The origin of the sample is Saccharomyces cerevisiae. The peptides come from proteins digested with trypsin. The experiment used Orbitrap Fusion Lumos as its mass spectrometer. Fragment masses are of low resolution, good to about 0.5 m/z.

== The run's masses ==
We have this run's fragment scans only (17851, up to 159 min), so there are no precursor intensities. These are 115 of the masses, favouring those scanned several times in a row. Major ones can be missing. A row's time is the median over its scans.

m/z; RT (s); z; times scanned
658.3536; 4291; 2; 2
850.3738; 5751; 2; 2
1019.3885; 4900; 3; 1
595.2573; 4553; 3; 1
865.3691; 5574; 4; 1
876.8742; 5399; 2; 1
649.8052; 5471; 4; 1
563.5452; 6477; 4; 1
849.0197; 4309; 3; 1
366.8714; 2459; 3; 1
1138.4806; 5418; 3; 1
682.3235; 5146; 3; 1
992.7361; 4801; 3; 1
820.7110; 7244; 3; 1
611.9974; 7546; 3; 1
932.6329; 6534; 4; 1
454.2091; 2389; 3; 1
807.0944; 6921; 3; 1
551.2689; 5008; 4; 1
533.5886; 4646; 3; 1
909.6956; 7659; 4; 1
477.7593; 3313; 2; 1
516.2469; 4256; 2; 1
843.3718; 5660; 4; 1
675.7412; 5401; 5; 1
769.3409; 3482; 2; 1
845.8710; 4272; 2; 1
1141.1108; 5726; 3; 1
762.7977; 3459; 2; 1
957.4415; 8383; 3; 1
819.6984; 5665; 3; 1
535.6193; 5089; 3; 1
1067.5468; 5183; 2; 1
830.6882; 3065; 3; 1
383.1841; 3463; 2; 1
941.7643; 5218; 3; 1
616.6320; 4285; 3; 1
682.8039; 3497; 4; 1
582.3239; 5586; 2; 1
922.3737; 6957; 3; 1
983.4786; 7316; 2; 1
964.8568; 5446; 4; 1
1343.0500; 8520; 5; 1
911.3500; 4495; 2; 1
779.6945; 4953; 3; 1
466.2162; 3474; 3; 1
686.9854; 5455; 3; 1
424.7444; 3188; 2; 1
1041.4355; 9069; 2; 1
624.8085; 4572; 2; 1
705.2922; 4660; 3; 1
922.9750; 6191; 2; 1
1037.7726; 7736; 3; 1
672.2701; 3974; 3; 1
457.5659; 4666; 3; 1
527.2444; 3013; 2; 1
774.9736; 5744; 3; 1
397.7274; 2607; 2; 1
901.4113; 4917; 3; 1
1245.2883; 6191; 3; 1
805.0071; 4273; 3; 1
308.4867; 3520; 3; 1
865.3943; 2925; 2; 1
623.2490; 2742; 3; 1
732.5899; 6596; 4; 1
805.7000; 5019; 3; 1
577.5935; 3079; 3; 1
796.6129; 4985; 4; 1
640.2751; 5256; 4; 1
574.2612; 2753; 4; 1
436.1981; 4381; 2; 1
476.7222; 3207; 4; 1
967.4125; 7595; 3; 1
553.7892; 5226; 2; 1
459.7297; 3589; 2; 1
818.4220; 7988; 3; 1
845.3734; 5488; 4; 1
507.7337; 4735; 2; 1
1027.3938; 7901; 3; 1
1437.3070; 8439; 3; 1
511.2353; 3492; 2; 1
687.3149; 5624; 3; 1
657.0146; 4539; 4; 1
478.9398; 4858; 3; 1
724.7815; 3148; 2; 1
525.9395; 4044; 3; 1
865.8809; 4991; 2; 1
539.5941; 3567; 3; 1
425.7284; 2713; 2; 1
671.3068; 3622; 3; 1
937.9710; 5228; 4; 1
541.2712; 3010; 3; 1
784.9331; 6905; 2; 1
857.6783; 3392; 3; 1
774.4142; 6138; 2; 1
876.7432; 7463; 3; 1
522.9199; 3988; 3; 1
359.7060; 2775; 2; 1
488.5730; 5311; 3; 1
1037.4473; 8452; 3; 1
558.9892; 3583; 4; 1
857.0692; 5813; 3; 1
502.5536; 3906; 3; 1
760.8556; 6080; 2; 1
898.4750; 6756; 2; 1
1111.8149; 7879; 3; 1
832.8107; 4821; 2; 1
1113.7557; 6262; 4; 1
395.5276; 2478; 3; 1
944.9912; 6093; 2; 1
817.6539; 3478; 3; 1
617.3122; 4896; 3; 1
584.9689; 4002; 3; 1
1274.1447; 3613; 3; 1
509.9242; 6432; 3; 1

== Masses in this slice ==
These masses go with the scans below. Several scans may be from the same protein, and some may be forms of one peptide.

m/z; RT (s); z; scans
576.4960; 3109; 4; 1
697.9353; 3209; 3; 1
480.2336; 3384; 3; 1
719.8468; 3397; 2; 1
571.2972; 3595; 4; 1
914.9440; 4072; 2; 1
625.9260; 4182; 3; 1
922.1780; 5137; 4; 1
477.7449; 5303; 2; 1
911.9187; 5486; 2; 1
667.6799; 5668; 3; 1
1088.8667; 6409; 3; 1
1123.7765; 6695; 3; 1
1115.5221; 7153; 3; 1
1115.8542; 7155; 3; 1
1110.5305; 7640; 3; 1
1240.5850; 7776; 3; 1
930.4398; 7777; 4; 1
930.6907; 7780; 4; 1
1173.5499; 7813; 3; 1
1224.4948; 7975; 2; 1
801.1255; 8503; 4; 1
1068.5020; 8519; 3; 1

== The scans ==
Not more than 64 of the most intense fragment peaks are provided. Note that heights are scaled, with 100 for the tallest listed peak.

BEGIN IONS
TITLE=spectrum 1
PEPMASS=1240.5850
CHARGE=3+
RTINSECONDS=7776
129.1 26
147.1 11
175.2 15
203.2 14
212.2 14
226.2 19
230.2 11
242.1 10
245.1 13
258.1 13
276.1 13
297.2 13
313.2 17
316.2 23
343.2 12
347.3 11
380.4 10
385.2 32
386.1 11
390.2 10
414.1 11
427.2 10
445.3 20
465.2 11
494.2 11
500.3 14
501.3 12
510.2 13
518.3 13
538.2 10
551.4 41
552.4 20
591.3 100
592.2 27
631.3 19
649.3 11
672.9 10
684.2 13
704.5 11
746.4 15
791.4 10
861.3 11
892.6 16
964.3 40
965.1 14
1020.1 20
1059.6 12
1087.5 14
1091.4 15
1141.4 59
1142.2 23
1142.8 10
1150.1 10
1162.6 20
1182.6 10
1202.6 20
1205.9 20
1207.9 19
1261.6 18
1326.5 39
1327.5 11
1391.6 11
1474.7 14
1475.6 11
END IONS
Candidate: TSNSKIDDLLDWDGPKS[+79.9663]DTDTTAAAQTSLPFAEK with an M+1 precursor (very low) / TSNSKIDDLLDWDGPKSDTDT[+79.9663]TAAAQTSLPFAEK with an M+1 precursor (very low) / TSNSKIDDLLDWDGPKSDTDTT[+79.9663]AAAQTSLPFAEK with an M+1 precursor (very low) / TSNSKIDDLLDWDGPKSDT[+79.9663]DTTAAAQTSLPFAEK with an M+1 precursor (very low)
From: Epsin-5 (ENT5, Q03769)
Matched peaks (first sequence):
mz,ion
129.1,y_1-18
147.1,y_1
276.1,y_2
316.2,b_6^2
347.3,y_3
390.2,b_4
494.2,y_4
500.3,b_5-18
518.3,b_5
591.3,y_5
592.2,y_5 isotope
631.3,b_6
746.4,b_7
791.4,y_7
861.3,b_8
1059.6,y_21-98^2 or a_10
1087.5,b_10
1091.4,y_10
1162.6,y_11
1202.6,b_11
1207.9,precursor-98^3

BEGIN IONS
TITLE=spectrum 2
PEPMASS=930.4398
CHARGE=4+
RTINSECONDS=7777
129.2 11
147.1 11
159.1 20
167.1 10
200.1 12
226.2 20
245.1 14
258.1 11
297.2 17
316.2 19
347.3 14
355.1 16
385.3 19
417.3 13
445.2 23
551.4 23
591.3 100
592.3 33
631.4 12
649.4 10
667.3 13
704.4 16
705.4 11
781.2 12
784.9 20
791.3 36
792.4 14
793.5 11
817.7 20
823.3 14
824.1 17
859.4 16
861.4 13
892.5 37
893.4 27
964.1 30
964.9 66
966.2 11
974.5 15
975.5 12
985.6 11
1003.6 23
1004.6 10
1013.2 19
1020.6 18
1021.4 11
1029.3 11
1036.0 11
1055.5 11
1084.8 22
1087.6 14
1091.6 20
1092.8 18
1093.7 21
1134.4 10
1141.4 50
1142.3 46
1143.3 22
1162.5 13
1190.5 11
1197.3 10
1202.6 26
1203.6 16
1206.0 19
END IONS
Candidate: TSNSKIDDLLDWDGPKS[+79.9663]DTDTTAAAQTSLPFAEK (moderate) / TSNSKIDDLLDWDGPKSDT[+79.9663]DTTAAAQTSLPFAEK (very low) / TSNSKIDDLLDWDGPKSDTDT[+79.9663]TAAAQTSLPFAEK (very low)
From: Epsin-5 (ENT5, Q03769)
Matched peaks (first sequence):
mz,ion
147.1,y_1
159.1,immonium W
258.1,y_2-18
316.2,b_6^2
347.3,y_3
591.3,y_5
592.3,y_5 isotope
631.4,b_6
704.4,y_6
781.2,b_14^2
791.3,y_7
792.4,y_7 isotope
861.4,b_8
892.5,y_8
974.5,b_9
975.5,b_9 isotope
985.6,b_18-98^2
1020.6,y_9
1021.4,y_9 isotope
1036.0,b_19-98^2
1087.6,b_10
1091.6,y_10
1093.7,b_20-98^2
1162.5,y_11
1202.6,b_11
1203.6,b_11 isotope

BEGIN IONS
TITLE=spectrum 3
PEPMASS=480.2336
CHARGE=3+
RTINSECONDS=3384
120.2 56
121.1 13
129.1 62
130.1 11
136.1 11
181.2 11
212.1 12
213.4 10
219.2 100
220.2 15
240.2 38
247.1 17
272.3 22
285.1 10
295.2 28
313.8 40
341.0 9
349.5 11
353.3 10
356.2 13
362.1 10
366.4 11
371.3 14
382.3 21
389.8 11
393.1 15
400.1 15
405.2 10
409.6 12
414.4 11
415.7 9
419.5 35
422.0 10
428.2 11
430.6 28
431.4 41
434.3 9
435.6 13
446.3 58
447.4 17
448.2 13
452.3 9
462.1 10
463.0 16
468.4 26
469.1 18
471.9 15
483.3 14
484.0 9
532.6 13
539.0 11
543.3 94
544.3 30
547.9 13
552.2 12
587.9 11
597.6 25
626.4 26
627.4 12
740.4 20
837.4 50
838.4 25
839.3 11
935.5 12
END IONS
Candidate: FVEKPNT[+79.9663]PPSSR (very high)
From: Protein STB1 (STB1, P42845)
Matched peaks:
mz,ion
120.2,immonium F
219.2,a_2
247.1,b_2
272.3,y_5^2
313.8,y_6-98^2
419.5,y_7^2 or y_8-98^2
431.4,y_11^3
446.3,y_4
447.4,y_4 isotope
468.4,y_8^2
532.6,y_9^2
543.3,y_5
544.3,y_5 isotope
547.9,y_10-98^2
626.4,y_6-98
627.4,y_6-98 isotope
740.4,y_7-98
935.5,y_8

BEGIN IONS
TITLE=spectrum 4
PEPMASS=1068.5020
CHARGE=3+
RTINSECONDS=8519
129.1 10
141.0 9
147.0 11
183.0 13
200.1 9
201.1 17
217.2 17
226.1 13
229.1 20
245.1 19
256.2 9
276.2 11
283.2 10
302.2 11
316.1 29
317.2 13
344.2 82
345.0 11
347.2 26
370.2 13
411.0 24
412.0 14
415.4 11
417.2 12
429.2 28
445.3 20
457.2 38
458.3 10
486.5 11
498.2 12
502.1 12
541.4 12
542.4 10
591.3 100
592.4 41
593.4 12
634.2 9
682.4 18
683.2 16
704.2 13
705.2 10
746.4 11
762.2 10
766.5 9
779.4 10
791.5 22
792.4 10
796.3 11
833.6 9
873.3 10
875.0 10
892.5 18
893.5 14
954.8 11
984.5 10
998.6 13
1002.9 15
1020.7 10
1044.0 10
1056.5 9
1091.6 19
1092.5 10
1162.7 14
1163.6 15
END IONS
Candidate: IDDLLDWDGPKSDTDT[+79.9663]TAAAQTSLPFAEK with an M+2 precursor (very low) / IDDLLDWDGPKSDTDTT[+79.9663]AAAQTSLPFAEK with an M+2 precursor (very low) / IDDLLDWDGPKSDT[+79.9663]DTTAAAQTSLPFAEK with an M+2 precursor (very low) / IDDLLDWDGPKS[+79.9663]DTDTTAAAQTSLPFAEK with an M+2 precursor (very low)
From: Epsin-5 (ENT5, Q03769)
Matched peaks (first sequence):
mz,ion
129.1,y_1-18
147.0,y_1
201.1,a_2
229.1,b_2
276.2,y_2
316.1,a_3
344.2,b_3
347.2,y_3
457.2,b_4
458.3,b_4 isotope
591.3,y_5
592.4,y_5 isotope
791.5,y_7
792.4,y_7 isotope
875.0,y_17-98^2
892.5,y_8
1091.6,y_10
1092.5,y_10 isotope
1162.7,y_11

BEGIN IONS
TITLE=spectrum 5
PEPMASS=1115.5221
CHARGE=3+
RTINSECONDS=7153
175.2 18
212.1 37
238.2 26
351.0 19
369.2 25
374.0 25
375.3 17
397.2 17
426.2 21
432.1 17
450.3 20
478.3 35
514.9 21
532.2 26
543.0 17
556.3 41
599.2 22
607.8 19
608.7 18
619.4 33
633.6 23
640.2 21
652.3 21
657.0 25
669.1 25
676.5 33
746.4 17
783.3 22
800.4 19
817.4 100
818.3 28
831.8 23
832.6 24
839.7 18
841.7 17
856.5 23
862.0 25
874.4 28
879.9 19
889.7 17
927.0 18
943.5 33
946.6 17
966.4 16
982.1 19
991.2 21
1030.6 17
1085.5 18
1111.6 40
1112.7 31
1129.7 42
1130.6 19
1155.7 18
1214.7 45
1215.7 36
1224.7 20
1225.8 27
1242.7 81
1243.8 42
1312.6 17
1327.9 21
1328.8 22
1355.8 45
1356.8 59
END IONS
Candidate: LNLHPTPTPGTIIPNPDSS[+79.9663]PSSGS[+79.9663]PTSSAAQR (moderate) / LNLHPTPTPGTIIPNPDS[+79.9663]SPSSGS[+79.9663]PTSSAAQR (very low)
From: Putative transcription factor SEF1 (SEF1, P34228)
Matched peaks (first sequence):
mz,ion
175.2,y_1
450.3,a_4
478.3,b_4
514.9,b_10^2
532.2,y_5
619.4,y_6
657.0,y_13^2
676.5,b_6
800.4,y_8-17
817.4,y_8
818.3,y_8 isotope
832.6,b_16^2
841.7,y_16^2
856.5,b_8-18
874.4,b_8
943.5,y_10-98
946.6,y_19-98^2
966.4,y_9-18
1030.6,y_11-98
1111.6,b_11-18
1112.7,b_11-18 isotope
1129.7,b_11
1130.6,b_11 isotope
1214.7,a_12 or y_13-98
1224.7,b_12-18
1225.8,b_12-17
1242.7,b_12
1243.8,b_12 isotope
1312.6,y_13
1355.8,b_13

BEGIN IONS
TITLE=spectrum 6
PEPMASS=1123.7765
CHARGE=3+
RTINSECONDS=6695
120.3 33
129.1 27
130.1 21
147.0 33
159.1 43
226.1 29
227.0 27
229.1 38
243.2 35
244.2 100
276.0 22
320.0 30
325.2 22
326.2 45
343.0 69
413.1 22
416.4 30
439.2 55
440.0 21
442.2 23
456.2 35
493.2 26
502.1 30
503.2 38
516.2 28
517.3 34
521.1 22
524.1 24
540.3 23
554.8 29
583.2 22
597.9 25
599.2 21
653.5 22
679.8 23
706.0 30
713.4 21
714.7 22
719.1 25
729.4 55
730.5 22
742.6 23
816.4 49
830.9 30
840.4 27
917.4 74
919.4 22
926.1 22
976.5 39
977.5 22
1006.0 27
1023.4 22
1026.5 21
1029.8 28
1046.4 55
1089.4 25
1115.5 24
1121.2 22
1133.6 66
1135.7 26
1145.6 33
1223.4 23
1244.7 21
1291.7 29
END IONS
Candidate: NNNINS[+79.9663]NSDDDDDEFGDFQSETSPDTTAPK (low) / NNNINSNS[+79.9663]DDDDDEFGDFQSETSPDTTAPK (very low)
From: Epsin-5 (ENT5, Q03769)
Matched peaks (first sequence):
mz,ion
120.3,immonium F
129.1,y_1-18
147.0,y_1
226.1,y_2-18
229.1,b_2
244.2,y_2
325.2,b_3-18
343.0,b_3
416.4,y_4
439.2,b_4-17
456.2,b_4
517.3,y_5
729.4,y_7
730.5,y_7 isotope
816.4,y_8
840.4,b_8-98
917.4,y_9
1006.0,b_18-98^2
1046.4,y_10
1115.5,y_11-18
1133.6,y_11
1244.7,y_12-17

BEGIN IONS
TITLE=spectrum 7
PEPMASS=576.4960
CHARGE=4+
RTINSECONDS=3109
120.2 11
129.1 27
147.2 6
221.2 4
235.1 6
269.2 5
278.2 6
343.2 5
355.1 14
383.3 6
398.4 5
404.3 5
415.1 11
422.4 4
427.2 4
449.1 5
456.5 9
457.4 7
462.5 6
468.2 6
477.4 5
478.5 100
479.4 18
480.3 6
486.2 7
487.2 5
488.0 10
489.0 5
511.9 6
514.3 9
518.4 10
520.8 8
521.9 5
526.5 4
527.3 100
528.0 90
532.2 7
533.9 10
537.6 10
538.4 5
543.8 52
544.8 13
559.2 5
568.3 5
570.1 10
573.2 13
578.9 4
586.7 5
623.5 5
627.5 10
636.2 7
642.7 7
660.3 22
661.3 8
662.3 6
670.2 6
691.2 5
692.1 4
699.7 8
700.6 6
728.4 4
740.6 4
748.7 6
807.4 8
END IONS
Candidate: VKDNRDS[+79.9663]DQDQDFSSAHMK (very high)
From: Putative transcription factor SEF1 (SEF1, P34228)
Matched peaks:
mz,ion
120.2,immonium F
129.1,y_1-18
147.2,y_1
278.2,y_2
343.2,b_3
415.1,y_3
456.5,b_8-98^2
486.2,y_4
520.8,b_9-98^2
570.1,b_9^2
573.2,y_5
627.5,b_10^2
660.3,y_6
661.3,y_6 isotope
699.7,b_12-98^2
728.4,b_6
748.7,b_12^2
807.4,y_7

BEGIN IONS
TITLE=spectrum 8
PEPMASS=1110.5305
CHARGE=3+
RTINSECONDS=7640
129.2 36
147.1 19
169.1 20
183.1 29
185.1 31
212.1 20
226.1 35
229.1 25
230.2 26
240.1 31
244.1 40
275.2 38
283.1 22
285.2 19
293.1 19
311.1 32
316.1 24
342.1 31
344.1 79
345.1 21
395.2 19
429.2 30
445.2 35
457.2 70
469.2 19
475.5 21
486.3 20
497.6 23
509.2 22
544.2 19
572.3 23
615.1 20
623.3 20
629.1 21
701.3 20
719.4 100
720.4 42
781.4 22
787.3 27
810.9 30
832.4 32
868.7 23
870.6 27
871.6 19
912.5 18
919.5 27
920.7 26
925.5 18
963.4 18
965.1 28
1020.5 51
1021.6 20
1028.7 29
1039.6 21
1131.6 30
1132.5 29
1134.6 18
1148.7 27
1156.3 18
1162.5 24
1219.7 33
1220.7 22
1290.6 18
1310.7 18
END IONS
Candidate: IDDLLDWDGPKS[+79.9663]DTDTTAAAQTSLPFAEKK (very low) / IDDLLDWDGPKSDTDT[+79.9663]TAAAQTSLPFAEKK (very low) / IDDLLDWDGPKSDTDTT[+79.9663]AAAQTSLPFAEKK (very low) / IDDLLDWDGPKSDT[+79.9663]DTTAAAQTSLPFAEKK (very low)
From: Epsin-5 (ENT5, Q03769)
Matched peaks (first sequence):
mz,ion
147.1,y_1
229.1,b_2
275.2,y_2
316.1,a_3
344.1,b_3
429.2,a_4
457.2,b_4
701.3,y_6-18
719.4,y_6
720.4,y_6 isotope
832.4,y_7
919.5,y_8
925.5,b_16-18^2
1020.5,y_9
1021.6,y_9 isotope
1131.6,y_10-17
1148.7,y_10
1219.7,y_11
1220.7,y_11 isotope
1290.6,y_12

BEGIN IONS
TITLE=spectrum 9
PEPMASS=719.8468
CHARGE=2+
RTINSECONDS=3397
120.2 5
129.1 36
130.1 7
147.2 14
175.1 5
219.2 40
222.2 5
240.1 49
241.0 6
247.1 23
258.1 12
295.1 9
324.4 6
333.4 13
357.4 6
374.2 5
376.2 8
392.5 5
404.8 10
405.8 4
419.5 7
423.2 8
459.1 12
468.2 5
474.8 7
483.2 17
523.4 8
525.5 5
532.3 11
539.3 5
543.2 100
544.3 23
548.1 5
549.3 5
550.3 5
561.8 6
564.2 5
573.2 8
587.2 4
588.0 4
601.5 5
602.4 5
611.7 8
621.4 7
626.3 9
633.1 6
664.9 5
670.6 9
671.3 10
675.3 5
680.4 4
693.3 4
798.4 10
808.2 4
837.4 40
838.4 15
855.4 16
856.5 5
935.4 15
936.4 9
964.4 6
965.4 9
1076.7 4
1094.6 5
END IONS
Same neutral mass as scan 3, in a different charge state and at about the same time. Recurring here: that scan's b_2, y_5, y_8, y_8^2 and y_9^2.
Candidate: FVEKPNT[+79.9663]PPSSR (high)
From: Protein STB1 (STB1, P42845)
Matched peaks:
mz,ion
175.1,y_1
219.2,a_2
247.1,b_2
376.2,b_3
468.2,y_8^2
483.2,y_9-98^2
523.4,y_9-18^2
532.3,y_9^2
543.2,y_5
544.3,y_5 isotope
573.2,a_5
601.5,b_5
626.3,y_6-98
671.3,precursor-98^2
798.4,b_7-98
837.4,y_8-98
935.4,y_8
936.4,y_8 isotope
965.4,y_9-98 or a_8
1094.6,y_10-98

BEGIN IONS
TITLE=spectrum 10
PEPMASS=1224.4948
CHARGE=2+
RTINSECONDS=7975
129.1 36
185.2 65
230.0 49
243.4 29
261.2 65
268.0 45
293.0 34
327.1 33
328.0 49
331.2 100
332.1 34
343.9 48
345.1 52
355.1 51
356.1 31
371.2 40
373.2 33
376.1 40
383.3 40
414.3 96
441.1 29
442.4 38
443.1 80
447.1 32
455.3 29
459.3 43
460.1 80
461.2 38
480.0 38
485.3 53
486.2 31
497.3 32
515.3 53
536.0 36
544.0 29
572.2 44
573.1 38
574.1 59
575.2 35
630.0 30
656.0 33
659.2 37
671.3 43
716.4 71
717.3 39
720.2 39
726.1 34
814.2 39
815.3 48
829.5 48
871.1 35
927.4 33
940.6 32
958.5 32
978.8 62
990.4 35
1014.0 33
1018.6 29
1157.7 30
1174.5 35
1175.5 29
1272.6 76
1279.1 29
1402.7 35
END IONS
Candidate: DNDDMEIDDLDTELGSSAT[+79.9663]PSK (high)
From: Protein phosphatase 2C homolog 3 (PTC3, P34221)
Matched peaks:
mz,ion
129.1,y_1-18
230.0,b_2
327.1,b_3-18
328.0,b_3-17
331.2,y_3
345.1,b_3
443.1,b_4-17
460.1,b_4
485.3,y_5-98
574.1,b_5-17
716.4,y_8-98
717.3,y_8-98 isotope
720.2,b_6
814.2,y_8
815.3,b_7-18
829.5,y_9-98
927.4,y_9
958.5,y_10-98
1157.7,y_11
1174.5,y_12-98
1272.6,y_12
1402.7,y_14-98

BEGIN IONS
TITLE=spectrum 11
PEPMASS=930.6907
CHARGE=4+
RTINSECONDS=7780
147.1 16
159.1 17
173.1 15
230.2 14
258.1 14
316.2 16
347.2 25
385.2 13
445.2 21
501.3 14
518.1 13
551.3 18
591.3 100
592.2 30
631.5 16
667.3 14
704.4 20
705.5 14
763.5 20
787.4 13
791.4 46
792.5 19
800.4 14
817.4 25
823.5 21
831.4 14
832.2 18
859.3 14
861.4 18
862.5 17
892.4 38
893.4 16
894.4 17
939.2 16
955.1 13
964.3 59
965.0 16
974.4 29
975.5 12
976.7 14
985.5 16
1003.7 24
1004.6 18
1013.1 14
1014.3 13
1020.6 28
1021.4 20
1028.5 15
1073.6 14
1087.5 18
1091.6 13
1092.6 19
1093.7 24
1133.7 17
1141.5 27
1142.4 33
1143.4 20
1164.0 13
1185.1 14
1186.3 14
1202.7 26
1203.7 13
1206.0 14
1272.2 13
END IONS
Candidate: TSNSKIDDLLDWDGPKS[+79.9663]DTDTTAAAQTSLPFAEK with an M+1 precursor (low) / TSNSKIDDLLDWDGPKSDT[+79.9663]DTTAAAQTSLPFAEK with an M+1 precursor (very low) / TSNSKIDDLLDWDGPKSDTDTT[+79.9663]AAAQTSLPFAEK with an M+1 precursor (very low) / TSNSKIDDLLDWDGPKSDTDT[+79.9663]TAAAQTSLPFAEK with an M+1 precursor (very low)
From: Epsin-5 (ENT5, Q03769)
Matched peaks (first sequence):
mz,ion
147.1,y_1
159.1,immonium W
316.2,b_6^2
347.2,y_3
591.3,y_5
592.2,y_5 isotope
704.4,y_6
791.4,y_7
792.5,y_7 isotope
861.4,b_8
892.4,y_8
974.4,b_9
975.5,b_9 isotope
985.5,b_18-98^2
1020.6,y_9
1021.4,y_9 isotope
1073.6,y_10-18
1087.5,b_10
1091.6,y_10
1093.7,b_20-98^2
1133.7,b_20-18^2 or y_31-18^3
1142.4,b_20^2
1202.7,b_11
1203.7,b_11 isotope

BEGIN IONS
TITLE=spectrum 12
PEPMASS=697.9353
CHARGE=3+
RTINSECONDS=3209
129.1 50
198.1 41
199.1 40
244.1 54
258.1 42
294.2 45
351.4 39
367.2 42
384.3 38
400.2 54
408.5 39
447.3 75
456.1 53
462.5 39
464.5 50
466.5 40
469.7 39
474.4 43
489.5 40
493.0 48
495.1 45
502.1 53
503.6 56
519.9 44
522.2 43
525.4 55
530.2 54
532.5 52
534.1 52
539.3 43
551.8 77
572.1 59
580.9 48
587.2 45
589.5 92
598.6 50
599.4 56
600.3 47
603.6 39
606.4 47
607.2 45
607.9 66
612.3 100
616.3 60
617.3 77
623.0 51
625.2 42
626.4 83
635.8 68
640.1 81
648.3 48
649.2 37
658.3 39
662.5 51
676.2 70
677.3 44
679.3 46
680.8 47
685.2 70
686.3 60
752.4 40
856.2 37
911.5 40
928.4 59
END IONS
Candidate: DNRDS[+79.9663]DQDQDFSSAHM[+15.9949]K (low)
From: Putative transcription factor SEF1 (SEF1, P34228), if the peptide is right
Matched peaks:
mz,ion
294.2,y_2
469.7,y_8^2
502.1,y_4
534.1,y_9^2
676.2,y_6
752.4,b_12^2

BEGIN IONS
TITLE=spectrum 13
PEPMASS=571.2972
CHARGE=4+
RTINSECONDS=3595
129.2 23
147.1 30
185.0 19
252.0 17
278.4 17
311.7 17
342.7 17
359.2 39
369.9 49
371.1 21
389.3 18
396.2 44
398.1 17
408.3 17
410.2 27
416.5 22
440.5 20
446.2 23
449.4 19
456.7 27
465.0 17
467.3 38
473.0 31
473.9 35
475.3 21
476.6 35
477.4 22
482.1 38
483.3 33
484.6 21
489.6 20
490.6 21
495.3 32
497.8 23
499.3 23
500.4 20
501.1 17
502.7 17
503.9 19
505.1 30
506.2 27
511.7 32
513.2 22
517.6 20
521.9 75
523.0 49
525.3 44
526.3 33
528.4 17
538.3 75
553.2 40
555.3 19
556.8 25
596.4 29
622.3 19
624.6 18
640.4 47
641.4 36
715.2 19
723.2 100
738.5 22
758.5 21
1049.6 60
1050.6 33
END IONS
Candidate: RKPTTNTLHPPSNVPTT[+79.9663]PSR with an M+1 precursor (moderate) / RKPTTNTLHPPSNVPT[+79.9663]TPSR with an M+1 precursor (very low)
From: Protein STB1 (STB1, P42845)
Matched peaks (first sequence):
mz,ion
129.2,a_1
359.2,y_3
369.9,y_6^2
495.3,y_13^3
525.3,b_9^2
622.3,b_11^2
640.4,y_6-98
723.2,b_13^2
738.5,y_6
1049.6,b_9
1050.6,b_9 isotope

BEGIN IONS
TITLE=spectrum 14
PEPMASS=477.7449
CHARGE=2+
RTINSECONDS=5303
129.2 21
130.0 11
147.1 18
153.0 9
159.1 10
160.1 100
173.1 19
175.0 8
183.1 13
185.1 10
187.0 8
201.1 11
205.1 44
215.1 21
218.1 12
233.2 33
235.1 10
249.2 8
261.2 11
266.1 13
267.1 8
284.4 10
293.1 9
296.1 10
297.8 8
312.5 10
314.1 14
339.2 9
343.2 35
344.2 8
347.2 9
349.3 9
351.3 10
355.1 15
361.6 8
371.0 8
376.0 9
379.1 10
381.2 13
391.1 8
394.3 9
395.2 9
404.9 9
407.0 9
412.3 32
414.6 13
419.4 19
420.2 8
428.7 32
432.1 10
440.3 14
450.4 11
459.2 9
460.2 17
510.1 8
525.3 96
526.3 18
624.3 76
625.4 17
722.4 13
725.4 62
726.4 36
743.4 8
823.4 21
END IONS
Candidate: MTVIS[+79.9663]PVK (very high)
From: Protein STB1 (STB1, P42845)
Matched peaks:
mz,ion
147.1,y_1
205.1,a_2
215.1,b_2-18
233.2,b_2
314.1,b_3-18
343.2,y_3
412.3,y_4-98 or y_7^2
428.7,precursor-98^2
510.1,y_4
525.3,y_5-98
526.3,y_5-98 isotope
624.3,y_6-98
625.4,y_6-98 isotope
722.4,y_6
725.4,y_7-98
726.4,y_7-98 isotope
823.4,y_7

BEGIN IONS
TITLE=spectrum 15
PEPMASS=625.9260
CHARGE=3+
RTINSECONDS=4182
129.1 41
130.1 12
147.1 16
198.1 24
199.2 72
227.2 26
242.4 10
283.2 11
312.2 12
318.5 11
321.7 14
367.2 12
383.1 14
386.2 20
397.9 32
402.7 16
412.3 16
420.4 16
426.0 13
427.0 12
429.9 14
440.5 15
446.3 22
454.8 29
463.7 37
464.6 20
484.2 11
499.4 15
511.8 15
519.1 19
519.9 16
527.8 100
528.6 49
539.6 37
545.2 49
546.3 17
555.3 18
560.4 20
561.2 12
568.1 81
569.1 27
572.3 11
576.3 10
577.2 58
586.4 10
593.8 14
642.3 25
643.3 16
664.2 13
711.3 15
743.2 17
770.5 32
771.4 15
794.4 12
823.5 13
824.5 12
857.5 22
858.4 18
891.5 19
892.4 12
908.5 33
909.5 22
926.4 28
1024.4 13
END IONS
Candidate: not identified

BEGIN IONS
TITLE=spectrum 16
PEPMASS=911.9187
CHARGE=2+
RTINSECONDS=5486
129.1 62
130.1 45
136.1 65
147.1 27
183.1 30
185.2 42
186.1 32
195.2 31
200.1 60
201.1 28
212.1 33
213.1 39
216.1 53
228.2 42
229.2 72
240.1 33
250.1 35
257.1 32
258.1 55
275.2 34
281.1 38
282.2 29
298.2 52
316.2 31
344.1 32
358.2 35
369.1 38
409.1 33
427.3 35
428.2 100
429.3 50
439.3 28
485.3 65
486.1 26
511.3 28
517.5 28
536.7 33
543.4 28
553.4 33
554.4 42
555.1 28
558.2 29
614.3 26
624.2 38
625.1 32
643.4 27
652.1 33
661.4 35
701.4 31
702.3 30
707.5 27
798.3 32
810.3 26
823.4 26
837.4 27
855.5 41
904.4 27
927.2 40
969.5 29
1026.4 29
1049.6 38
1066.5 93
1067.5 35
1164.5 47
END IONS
Candidate: NNSAGNTPNGPFS[+79.9663]PIQK (very high)
From: Putative transcription factor SEF1 (SEF1, P34228)
Matched peaks:
mz,ion
129.1,y_1-18
147.1,y_1
212.1,b_2-17
229.2,b_2
257.1,y_2-18
275.2,y_2
316.2,b_3
369.1,b_4-18
485.3,y_4
486.1,y_4 isotope
554.4,y_5-98
558.2,b_6
701.4,y_6-98
855.5,y_8-98
969.5,y_9-98
1066.5,y_10-98
1067.5,y_9
1164.5,y_10

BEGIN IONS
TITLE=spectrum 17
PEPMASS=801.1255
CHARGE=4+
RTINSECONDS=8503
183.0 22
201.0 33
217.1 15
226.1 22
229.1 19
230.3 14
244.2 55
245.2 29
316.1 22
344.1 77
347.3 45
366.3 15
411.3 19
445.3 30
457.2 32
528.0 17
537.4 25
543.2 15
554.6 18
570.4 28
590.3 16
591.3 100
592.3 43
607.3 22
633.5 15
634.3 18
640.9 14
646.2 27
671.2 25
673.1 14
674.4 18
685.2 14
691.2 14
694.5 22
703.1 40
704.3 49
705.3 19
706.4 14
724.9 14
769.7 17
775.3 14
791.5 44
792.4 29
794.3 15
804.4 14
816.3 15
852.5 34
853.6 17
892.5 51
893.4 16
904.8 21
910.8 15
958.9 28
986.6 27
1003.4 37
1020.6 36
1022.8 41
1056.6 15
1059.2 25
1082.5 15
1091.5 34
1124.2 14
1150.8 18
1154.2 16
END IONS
Candidate: IDDLLDWDGPKS[+79.9663]DTDTTAAAQTSLPFAEK (very low) / IDDLLDWDGPKSDTDTT[+79.9663]AAAQTSLPFAEK (very low) / IDDLLDWDGPKSDTDT[+79.9663]TAAAQTSLPFAEK (very low) / IDDLLDWDGPKSDT[+79.9663]DTTAAAQTSLPFAEK (very low)
From: Epsin-5 (ENT5, Q03769)
Matched peaks (first sequence):
mz,ion
201.0,a_2
229.1,b_2
316.1,a_3
344.1,b_3
347.3,y_3
457.2,b_4
570.4,b_5
591.3,y_5
592.3,y_5 isotope
685.2,b_6
704.3,y_6
705.3,y_6 isotope
791.5,y_7
892.5,y_8
893.4,y_8 isotope
1020.6,y_9
1082.5,b_20-18^2
1091.5,y_10

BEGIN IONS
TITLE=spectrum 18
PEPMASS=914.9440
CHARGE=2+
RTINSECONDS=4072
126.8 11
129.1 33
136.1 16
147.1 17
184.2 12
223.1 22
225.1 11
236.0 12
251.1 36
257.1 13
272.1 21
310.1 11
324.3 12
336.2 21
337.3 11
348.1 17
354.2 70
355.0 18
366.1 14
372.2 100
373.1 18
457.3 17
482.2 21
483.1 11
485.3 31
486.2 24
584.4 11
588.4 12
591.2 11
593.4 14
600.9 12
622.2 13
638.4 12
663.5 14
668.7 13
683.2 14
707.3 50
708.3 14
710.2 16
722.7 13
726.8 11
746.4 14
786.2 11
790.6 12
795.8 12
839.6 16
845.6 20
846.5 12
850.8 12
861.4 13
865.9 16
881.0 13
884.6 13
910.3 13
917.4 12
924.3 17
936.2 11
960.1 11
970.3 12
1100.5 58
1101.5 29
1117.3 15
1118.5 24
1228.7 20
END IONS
Candidate: FSHIKPSASS[+79.9663]PQSTFK (low) / FSHIKPS[+79.9663]ASSPQSTFK (low) / FSHIKPSAS[+79.9663]SPQSTFK (very low)
From: Protein STB1 (STB1, P42845)
Matched peaks (first sequence):
mz,ion
129.1,y_1-18
147.1,y_1
354.2,b_3-18
355.0,b_3-18 isotope
372.2,b_3
373.1,b_3 isotope
457.3,a_4
482.2,y_4
485.3,b_4
707.3,y_6
708.3,y_6 isotope
865.9,precursor-98^2
1118.5,y_11-98

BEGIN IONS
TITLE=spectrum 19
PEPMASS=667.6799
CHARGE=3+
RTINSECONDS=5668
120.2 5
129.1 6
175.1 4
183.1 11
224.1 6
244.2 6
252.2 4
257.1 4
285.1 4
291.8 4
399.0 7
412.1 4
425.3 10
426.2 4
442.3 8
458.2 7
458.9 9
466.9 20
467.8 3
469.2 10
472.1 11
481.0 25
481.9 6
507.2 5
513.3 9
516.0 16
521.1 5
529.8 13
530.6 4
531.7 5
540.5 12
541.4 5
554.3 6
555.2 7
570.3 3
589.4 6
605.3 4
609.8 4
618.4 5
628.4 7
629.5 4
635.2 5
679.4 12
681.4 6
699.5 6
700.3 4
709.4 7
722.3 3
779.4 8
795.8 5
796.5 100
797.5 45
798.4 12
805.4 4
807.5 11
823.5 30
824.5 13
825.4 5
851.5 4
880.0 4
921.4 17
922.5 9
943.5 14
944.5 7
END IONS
Candidate: RSVST[+79.9663]PVNHFPASVPGLR (low) / RSVS[+79.9663]TPVNHFPASVPGLR (low)
From: Putative transcription factor SEF1 (SEF1, P34228)
Matched peaks (first sequence):
mz,ion
120.2,immonium F
129.1,a_1
175.1,y_1
244.2,b_2
257.1,b_5-98^2
425.3,y_4-17
426.2,y_4-17 isotope
442.3,y_4
472.1,y_9^2
481.0,b_9-98^2
513.3,b_5-98
529.8,b_9^2
628.4,y_6
629.5,y_6 isotope
681.4,y_7-18
699.5,y_7
709.4,b_7-98
796.5,y_8
797.5,y_8 isotope
807.5,b_7
823.5,b_8-98
824.5,b_8-98 isotope
921.4,b_8
922.5,b_8 isotope
943.5,y_9
944.5,y_9 isotope

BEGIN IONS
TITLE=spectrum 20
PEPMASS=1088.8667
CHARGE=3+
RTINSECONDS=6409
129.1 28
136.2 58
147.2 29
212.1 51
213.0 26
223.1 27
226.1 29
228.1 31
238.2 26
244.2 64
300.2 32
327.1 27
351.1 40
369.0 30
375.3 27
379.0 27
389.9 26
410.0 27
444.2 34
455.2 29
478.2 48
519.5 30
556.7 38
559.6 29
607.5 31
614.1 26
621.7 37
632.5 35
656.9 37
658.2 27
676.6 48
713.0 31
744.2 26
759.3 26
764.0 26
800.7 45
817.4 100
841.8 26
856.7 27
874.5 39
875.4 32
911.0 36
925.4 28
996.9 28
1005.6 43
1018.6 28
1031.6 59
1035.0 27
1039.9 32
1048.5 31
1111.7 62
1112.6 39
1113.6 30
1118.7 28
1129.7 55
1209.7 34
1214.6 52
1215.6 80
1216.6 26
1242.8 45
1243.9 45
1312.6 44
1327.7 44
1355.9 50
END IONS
Candidate: LNLHPTPTPGTIIPNPDSSPSSGS[+79.9663]PTSSAAQR (low) / LNLHPTPTPGTIIPNPDSSPS[+79.9663]SGSPTSSAAQR (very low) / LNLHPTPTPGTIIPNPDSSPSS[+79.9663]GSPTSSAAQR (very low)
From: Putative transcription factor SEF1 (SEF1, P34228)
Matched peaks (first sequence):
mz,ion
223.1,y_4^2
228.1,b_2
478.2,b_4
559.6,y_12-98^2
656.9,y_13^2
676.6,b_6
744.2,y_15^2
817.4,y_8
874.5,b_8
1129.7,b_11
1214.6,y_13-98
1215.6,y_12
1216.6,y_12 isotope
1242.8,b_12
1312.6,y_13
1355.9,b_13

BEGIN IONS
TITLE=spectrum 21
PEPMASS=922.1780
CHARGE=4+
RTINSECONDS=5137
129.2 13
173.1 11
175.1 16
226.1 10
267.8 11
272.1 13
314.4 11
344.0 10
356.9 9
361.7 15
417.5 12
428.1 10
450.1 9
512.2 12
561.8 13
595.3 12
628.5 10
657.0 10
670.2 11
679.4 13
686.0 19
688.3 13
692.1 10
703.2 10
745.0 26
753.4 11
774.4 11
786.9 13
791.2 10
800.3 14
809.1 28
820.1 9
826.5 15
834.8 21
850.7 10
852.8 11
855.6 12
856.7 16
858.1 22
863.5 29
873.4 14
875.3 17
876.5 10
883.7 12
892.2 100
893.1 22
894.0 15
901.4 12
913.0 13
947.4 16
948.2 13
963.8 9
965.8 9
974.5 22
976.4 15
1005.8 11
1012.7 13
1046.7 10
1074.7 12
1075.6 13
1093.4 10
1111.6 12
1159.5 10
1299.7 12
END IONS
Candidate: TYS[+79.9663]PHTTSTTVTTTTNQPPFAATSHVATNNNADR with an M+1 precursor (very low) / TY[+79.9663]SPHTTSTTVTTTTNQPPFAATSHVATNNNADR with an M+1 precursor (very low) / TYSPHTTSTTVTT[+79.9663]TTNQPPFAATSHVATNNNADR with an M+1 precursor (very low) / TYSPHTTSTTVT[+79.9663]TTTNQPPFAATSHVATNNNADR with an M+1 precursor (very low)
From: Putative transcription factor SEF1 (SEF1, P34228), if the peptide is right
Matched peaks (first sequence):
mz,ion
175.1,y_1
272.1,y_2-18
679.4,b_12^2
686.0,y_13^2
703.2,y_6
875.3,y_8
876.5,y_8 isotope
892.2,y_17^2
974.5,y_9
1093.4,y_10-18
1111.6,y_10
1299.7,y_12

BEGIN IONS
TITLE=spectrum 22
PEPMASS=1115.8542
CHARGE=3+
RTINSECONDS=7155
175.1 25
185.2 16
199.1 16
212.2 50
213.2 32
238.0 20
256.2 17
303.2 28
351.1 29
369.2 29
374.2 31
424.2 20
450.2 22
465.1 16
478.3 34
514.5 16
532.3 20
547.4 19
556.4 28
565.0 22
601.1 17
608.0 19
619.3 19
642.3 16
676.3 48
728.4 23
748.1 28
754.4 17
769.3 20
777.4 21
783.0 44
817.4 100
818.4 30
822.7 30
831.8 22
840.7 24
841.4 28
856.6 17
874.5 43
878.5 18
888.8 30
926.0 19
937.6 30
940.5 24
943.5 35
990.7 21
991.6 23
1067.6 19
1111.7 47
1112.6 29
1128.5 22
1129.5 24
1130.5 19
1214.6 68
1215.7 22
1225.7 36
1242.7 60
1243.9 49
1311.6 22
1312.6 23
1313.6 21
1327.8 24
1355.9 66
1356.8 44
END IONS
Candidate: LNLHPTPTPGTIIPNPDSS[+79.9663]PSSGS[+79.9663]PTSSAAQR with an M+1 precursor (moderate) / LNLHPTPTPGTIIPNPDS[+79.9663]SPSSGS[+79.9663]PTSSAAQR with an M+1 precursor (very low)
From: Putative transcription factor SEF1 (SEF1, P34228)
Matched peaks (first sequence):
mz,ion
175.1,y_1
303.2,y_2
374.2,y_3
478.3,b_4
532.3,y_5
619.3,y_6
676.3,b_6
817.4,y_8
818.4,y_8 isotope
841.4,y_16^2
874.5,b_8
943.5,y_10-98
1111.7,b_11-18
1128.5,y_11
1129.5,b_11
1130.5,b_11 isotope
1214.6,y_13-98
1242.7,b_12
1243.9,b_12 isotope
1312.6,y_13
1313.6,y_13 isotope
1327.8,a_13
1355.9,b_13
1356.8,b_13 isotope

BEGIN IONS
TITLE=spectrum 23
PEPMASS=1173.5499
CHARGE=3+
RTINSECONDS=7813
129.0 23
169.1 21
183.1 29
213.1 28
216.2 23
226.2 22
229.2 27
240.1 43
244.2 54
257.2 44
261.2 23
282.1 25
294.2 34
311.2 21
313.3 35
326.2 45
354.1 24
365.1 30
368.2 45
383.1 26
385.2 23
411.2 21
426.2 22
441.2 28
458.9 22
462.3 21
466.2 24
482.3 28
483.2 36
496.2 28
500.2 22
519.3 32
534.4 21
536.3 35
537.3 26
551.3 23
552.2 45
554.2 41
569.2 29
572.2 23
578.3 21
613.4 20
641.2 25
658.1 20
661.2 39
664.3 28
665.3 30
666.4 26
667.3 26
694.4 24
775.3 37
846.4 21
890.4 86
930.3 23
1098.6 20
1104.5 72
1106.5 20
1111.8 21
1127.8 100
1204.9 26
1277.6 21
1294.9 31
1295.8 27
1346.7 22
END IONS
Candidate: QQQDSIPDLIDLDDSTSTTNNITIDNGNNDNK (high)
From: Epsin-5 (ENT5, Q03769)
Matched peaks:
mz,ion
229.2,a_2
240.1,b_2-17
244.2,y_2-17
257.2,b_2
261.2,y_2
368.2,b_3-17
385.2,b_3
483.2,b_4-17
500.2,b_4
569.2,b_5-18
661.2,y_6
775.3,y_7
890.4,y_8
1104.5,y_10

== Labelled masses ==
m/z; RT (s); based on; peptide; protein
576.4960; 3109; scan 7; VKDNRDS[+79.9663]DQDQDFSSAHMK; SEF1
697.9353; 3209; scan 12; DNRDS[+79.9663]DQDQDFSSAHM[+15.9949]K (uncertain); SEF1, if the peptide is right
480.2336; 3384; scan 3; FVEKPNT[+79.9663]PPSSR; STB1
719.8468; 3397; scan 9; FVEKPNT[+79.9663]PPSSR; STB1
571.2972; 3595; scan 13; RKPTTNTLHPPSNVPTT[+79.9663]PSR with an M+1 precursor (site uncertain); STB1
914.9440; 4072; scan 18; FSHIKPSASS[+79.9663]PQSTFK (site uncertain); STB1
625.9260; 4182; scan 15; not assigned; -
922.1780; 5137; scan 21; TYS[+79.9663]PHTTSTTVTTTTNQPPFAATSHVATNNNADR with an M+1 precursor (only a guess); SEF1, if the peptide is right
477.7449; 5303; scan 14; MTVIS[+79.9663]PVK; STB1
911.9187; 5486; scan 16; NNSAGNTPNGPFS[+79.9663]PIQK; SEF1
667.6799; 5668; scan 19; RSVST[+79.9663]PVNHFPASVPGLR (site uncertain); SEF1
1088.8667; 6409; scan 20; LNLHPTPTPGTIIPNPDSSPSSGS[+79.9663]PTSSAAQR (site uncertain); SEF1
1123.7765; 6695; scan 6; NNNINS[+79.9663]NSDDDDDEFGDFQSETSPDTTAPK (site uncertain); ENT5
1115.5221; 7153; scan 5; LNLHPTPTPGTIIPNPDSS[+79.9663]PSSGS[+79.9663]PTSSAAQR (site uncertain); SEF1
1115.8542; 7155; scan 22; LNLHPTPTPGTIIPNPDSS[+79.9663]PSSGS[+79.9663]PTSSAAQR with an M+1 precursor (site uncertain); SEF1
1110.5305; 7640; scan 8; IDDLLDWDGPKS[+79.9663]DTDTTAAAQTSLPFAEKK (site uncertain); ENT5
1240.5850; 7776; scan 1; TSNSKIDDLLDWDGPKS[+79.9663]DTDTTAAAQTSLPFAEK with an M+1 precursor (site uncertain); ENT5
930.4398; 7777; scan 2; TSNSKIDDLLDWDGPKS[+79.9663]DTDTTAAAQTSLPFAEK (site uncertain); ENT5
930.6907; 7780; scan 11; TSNSKIDDLLDWDGPKS[+79.9663]DTDTTAAAQTSLPFAEK with an M+1 precursor (site uncertain); ENT5
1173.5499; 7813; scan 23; QQQDSIPDLIDLDDSTSTTNNITIDNGNNDNK; ENT5
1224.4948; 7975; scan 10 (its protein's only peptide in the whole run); DNDDMEIDDLDTELGSSAT[+79.9663]PSK; PTC3 (rests on one peptide)
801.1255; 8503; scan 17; IDDLLDWDGPKS[+79.9663]DTDTTAAAQTSLPFAEK (site uncertain); ENT5
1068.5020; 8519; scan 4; IDDLLDWDGPKSDTDT[+79.9663]TAAAQTSLPFAEK with an M+2 precursor (site uncertain); ENT5

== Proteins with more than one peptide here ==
- Scans 1, 2, 4, 6, 8, 11, 17 and 23: 5 peptides of Epsin-5 (ENT5, Q03769). These scans cover residues 285-381 of its 411 residues.
- Scans 3, 9, 13, 14 and 18: 4 peptides of Protein STB1 (STB1, P42845). These scans cover residues 85-104, 244-259 and 296-315 of its 420 residues.
- Scans 5, 7, 16, 19, 20 and 22: 4 peptides of Putative transcription factor SEF1 (SEF1, P34228). These scans cover residues 2-20, 142-173, 261-277 and 967-984 of its 1148 residues. Scans 12 and 21 may belong here too.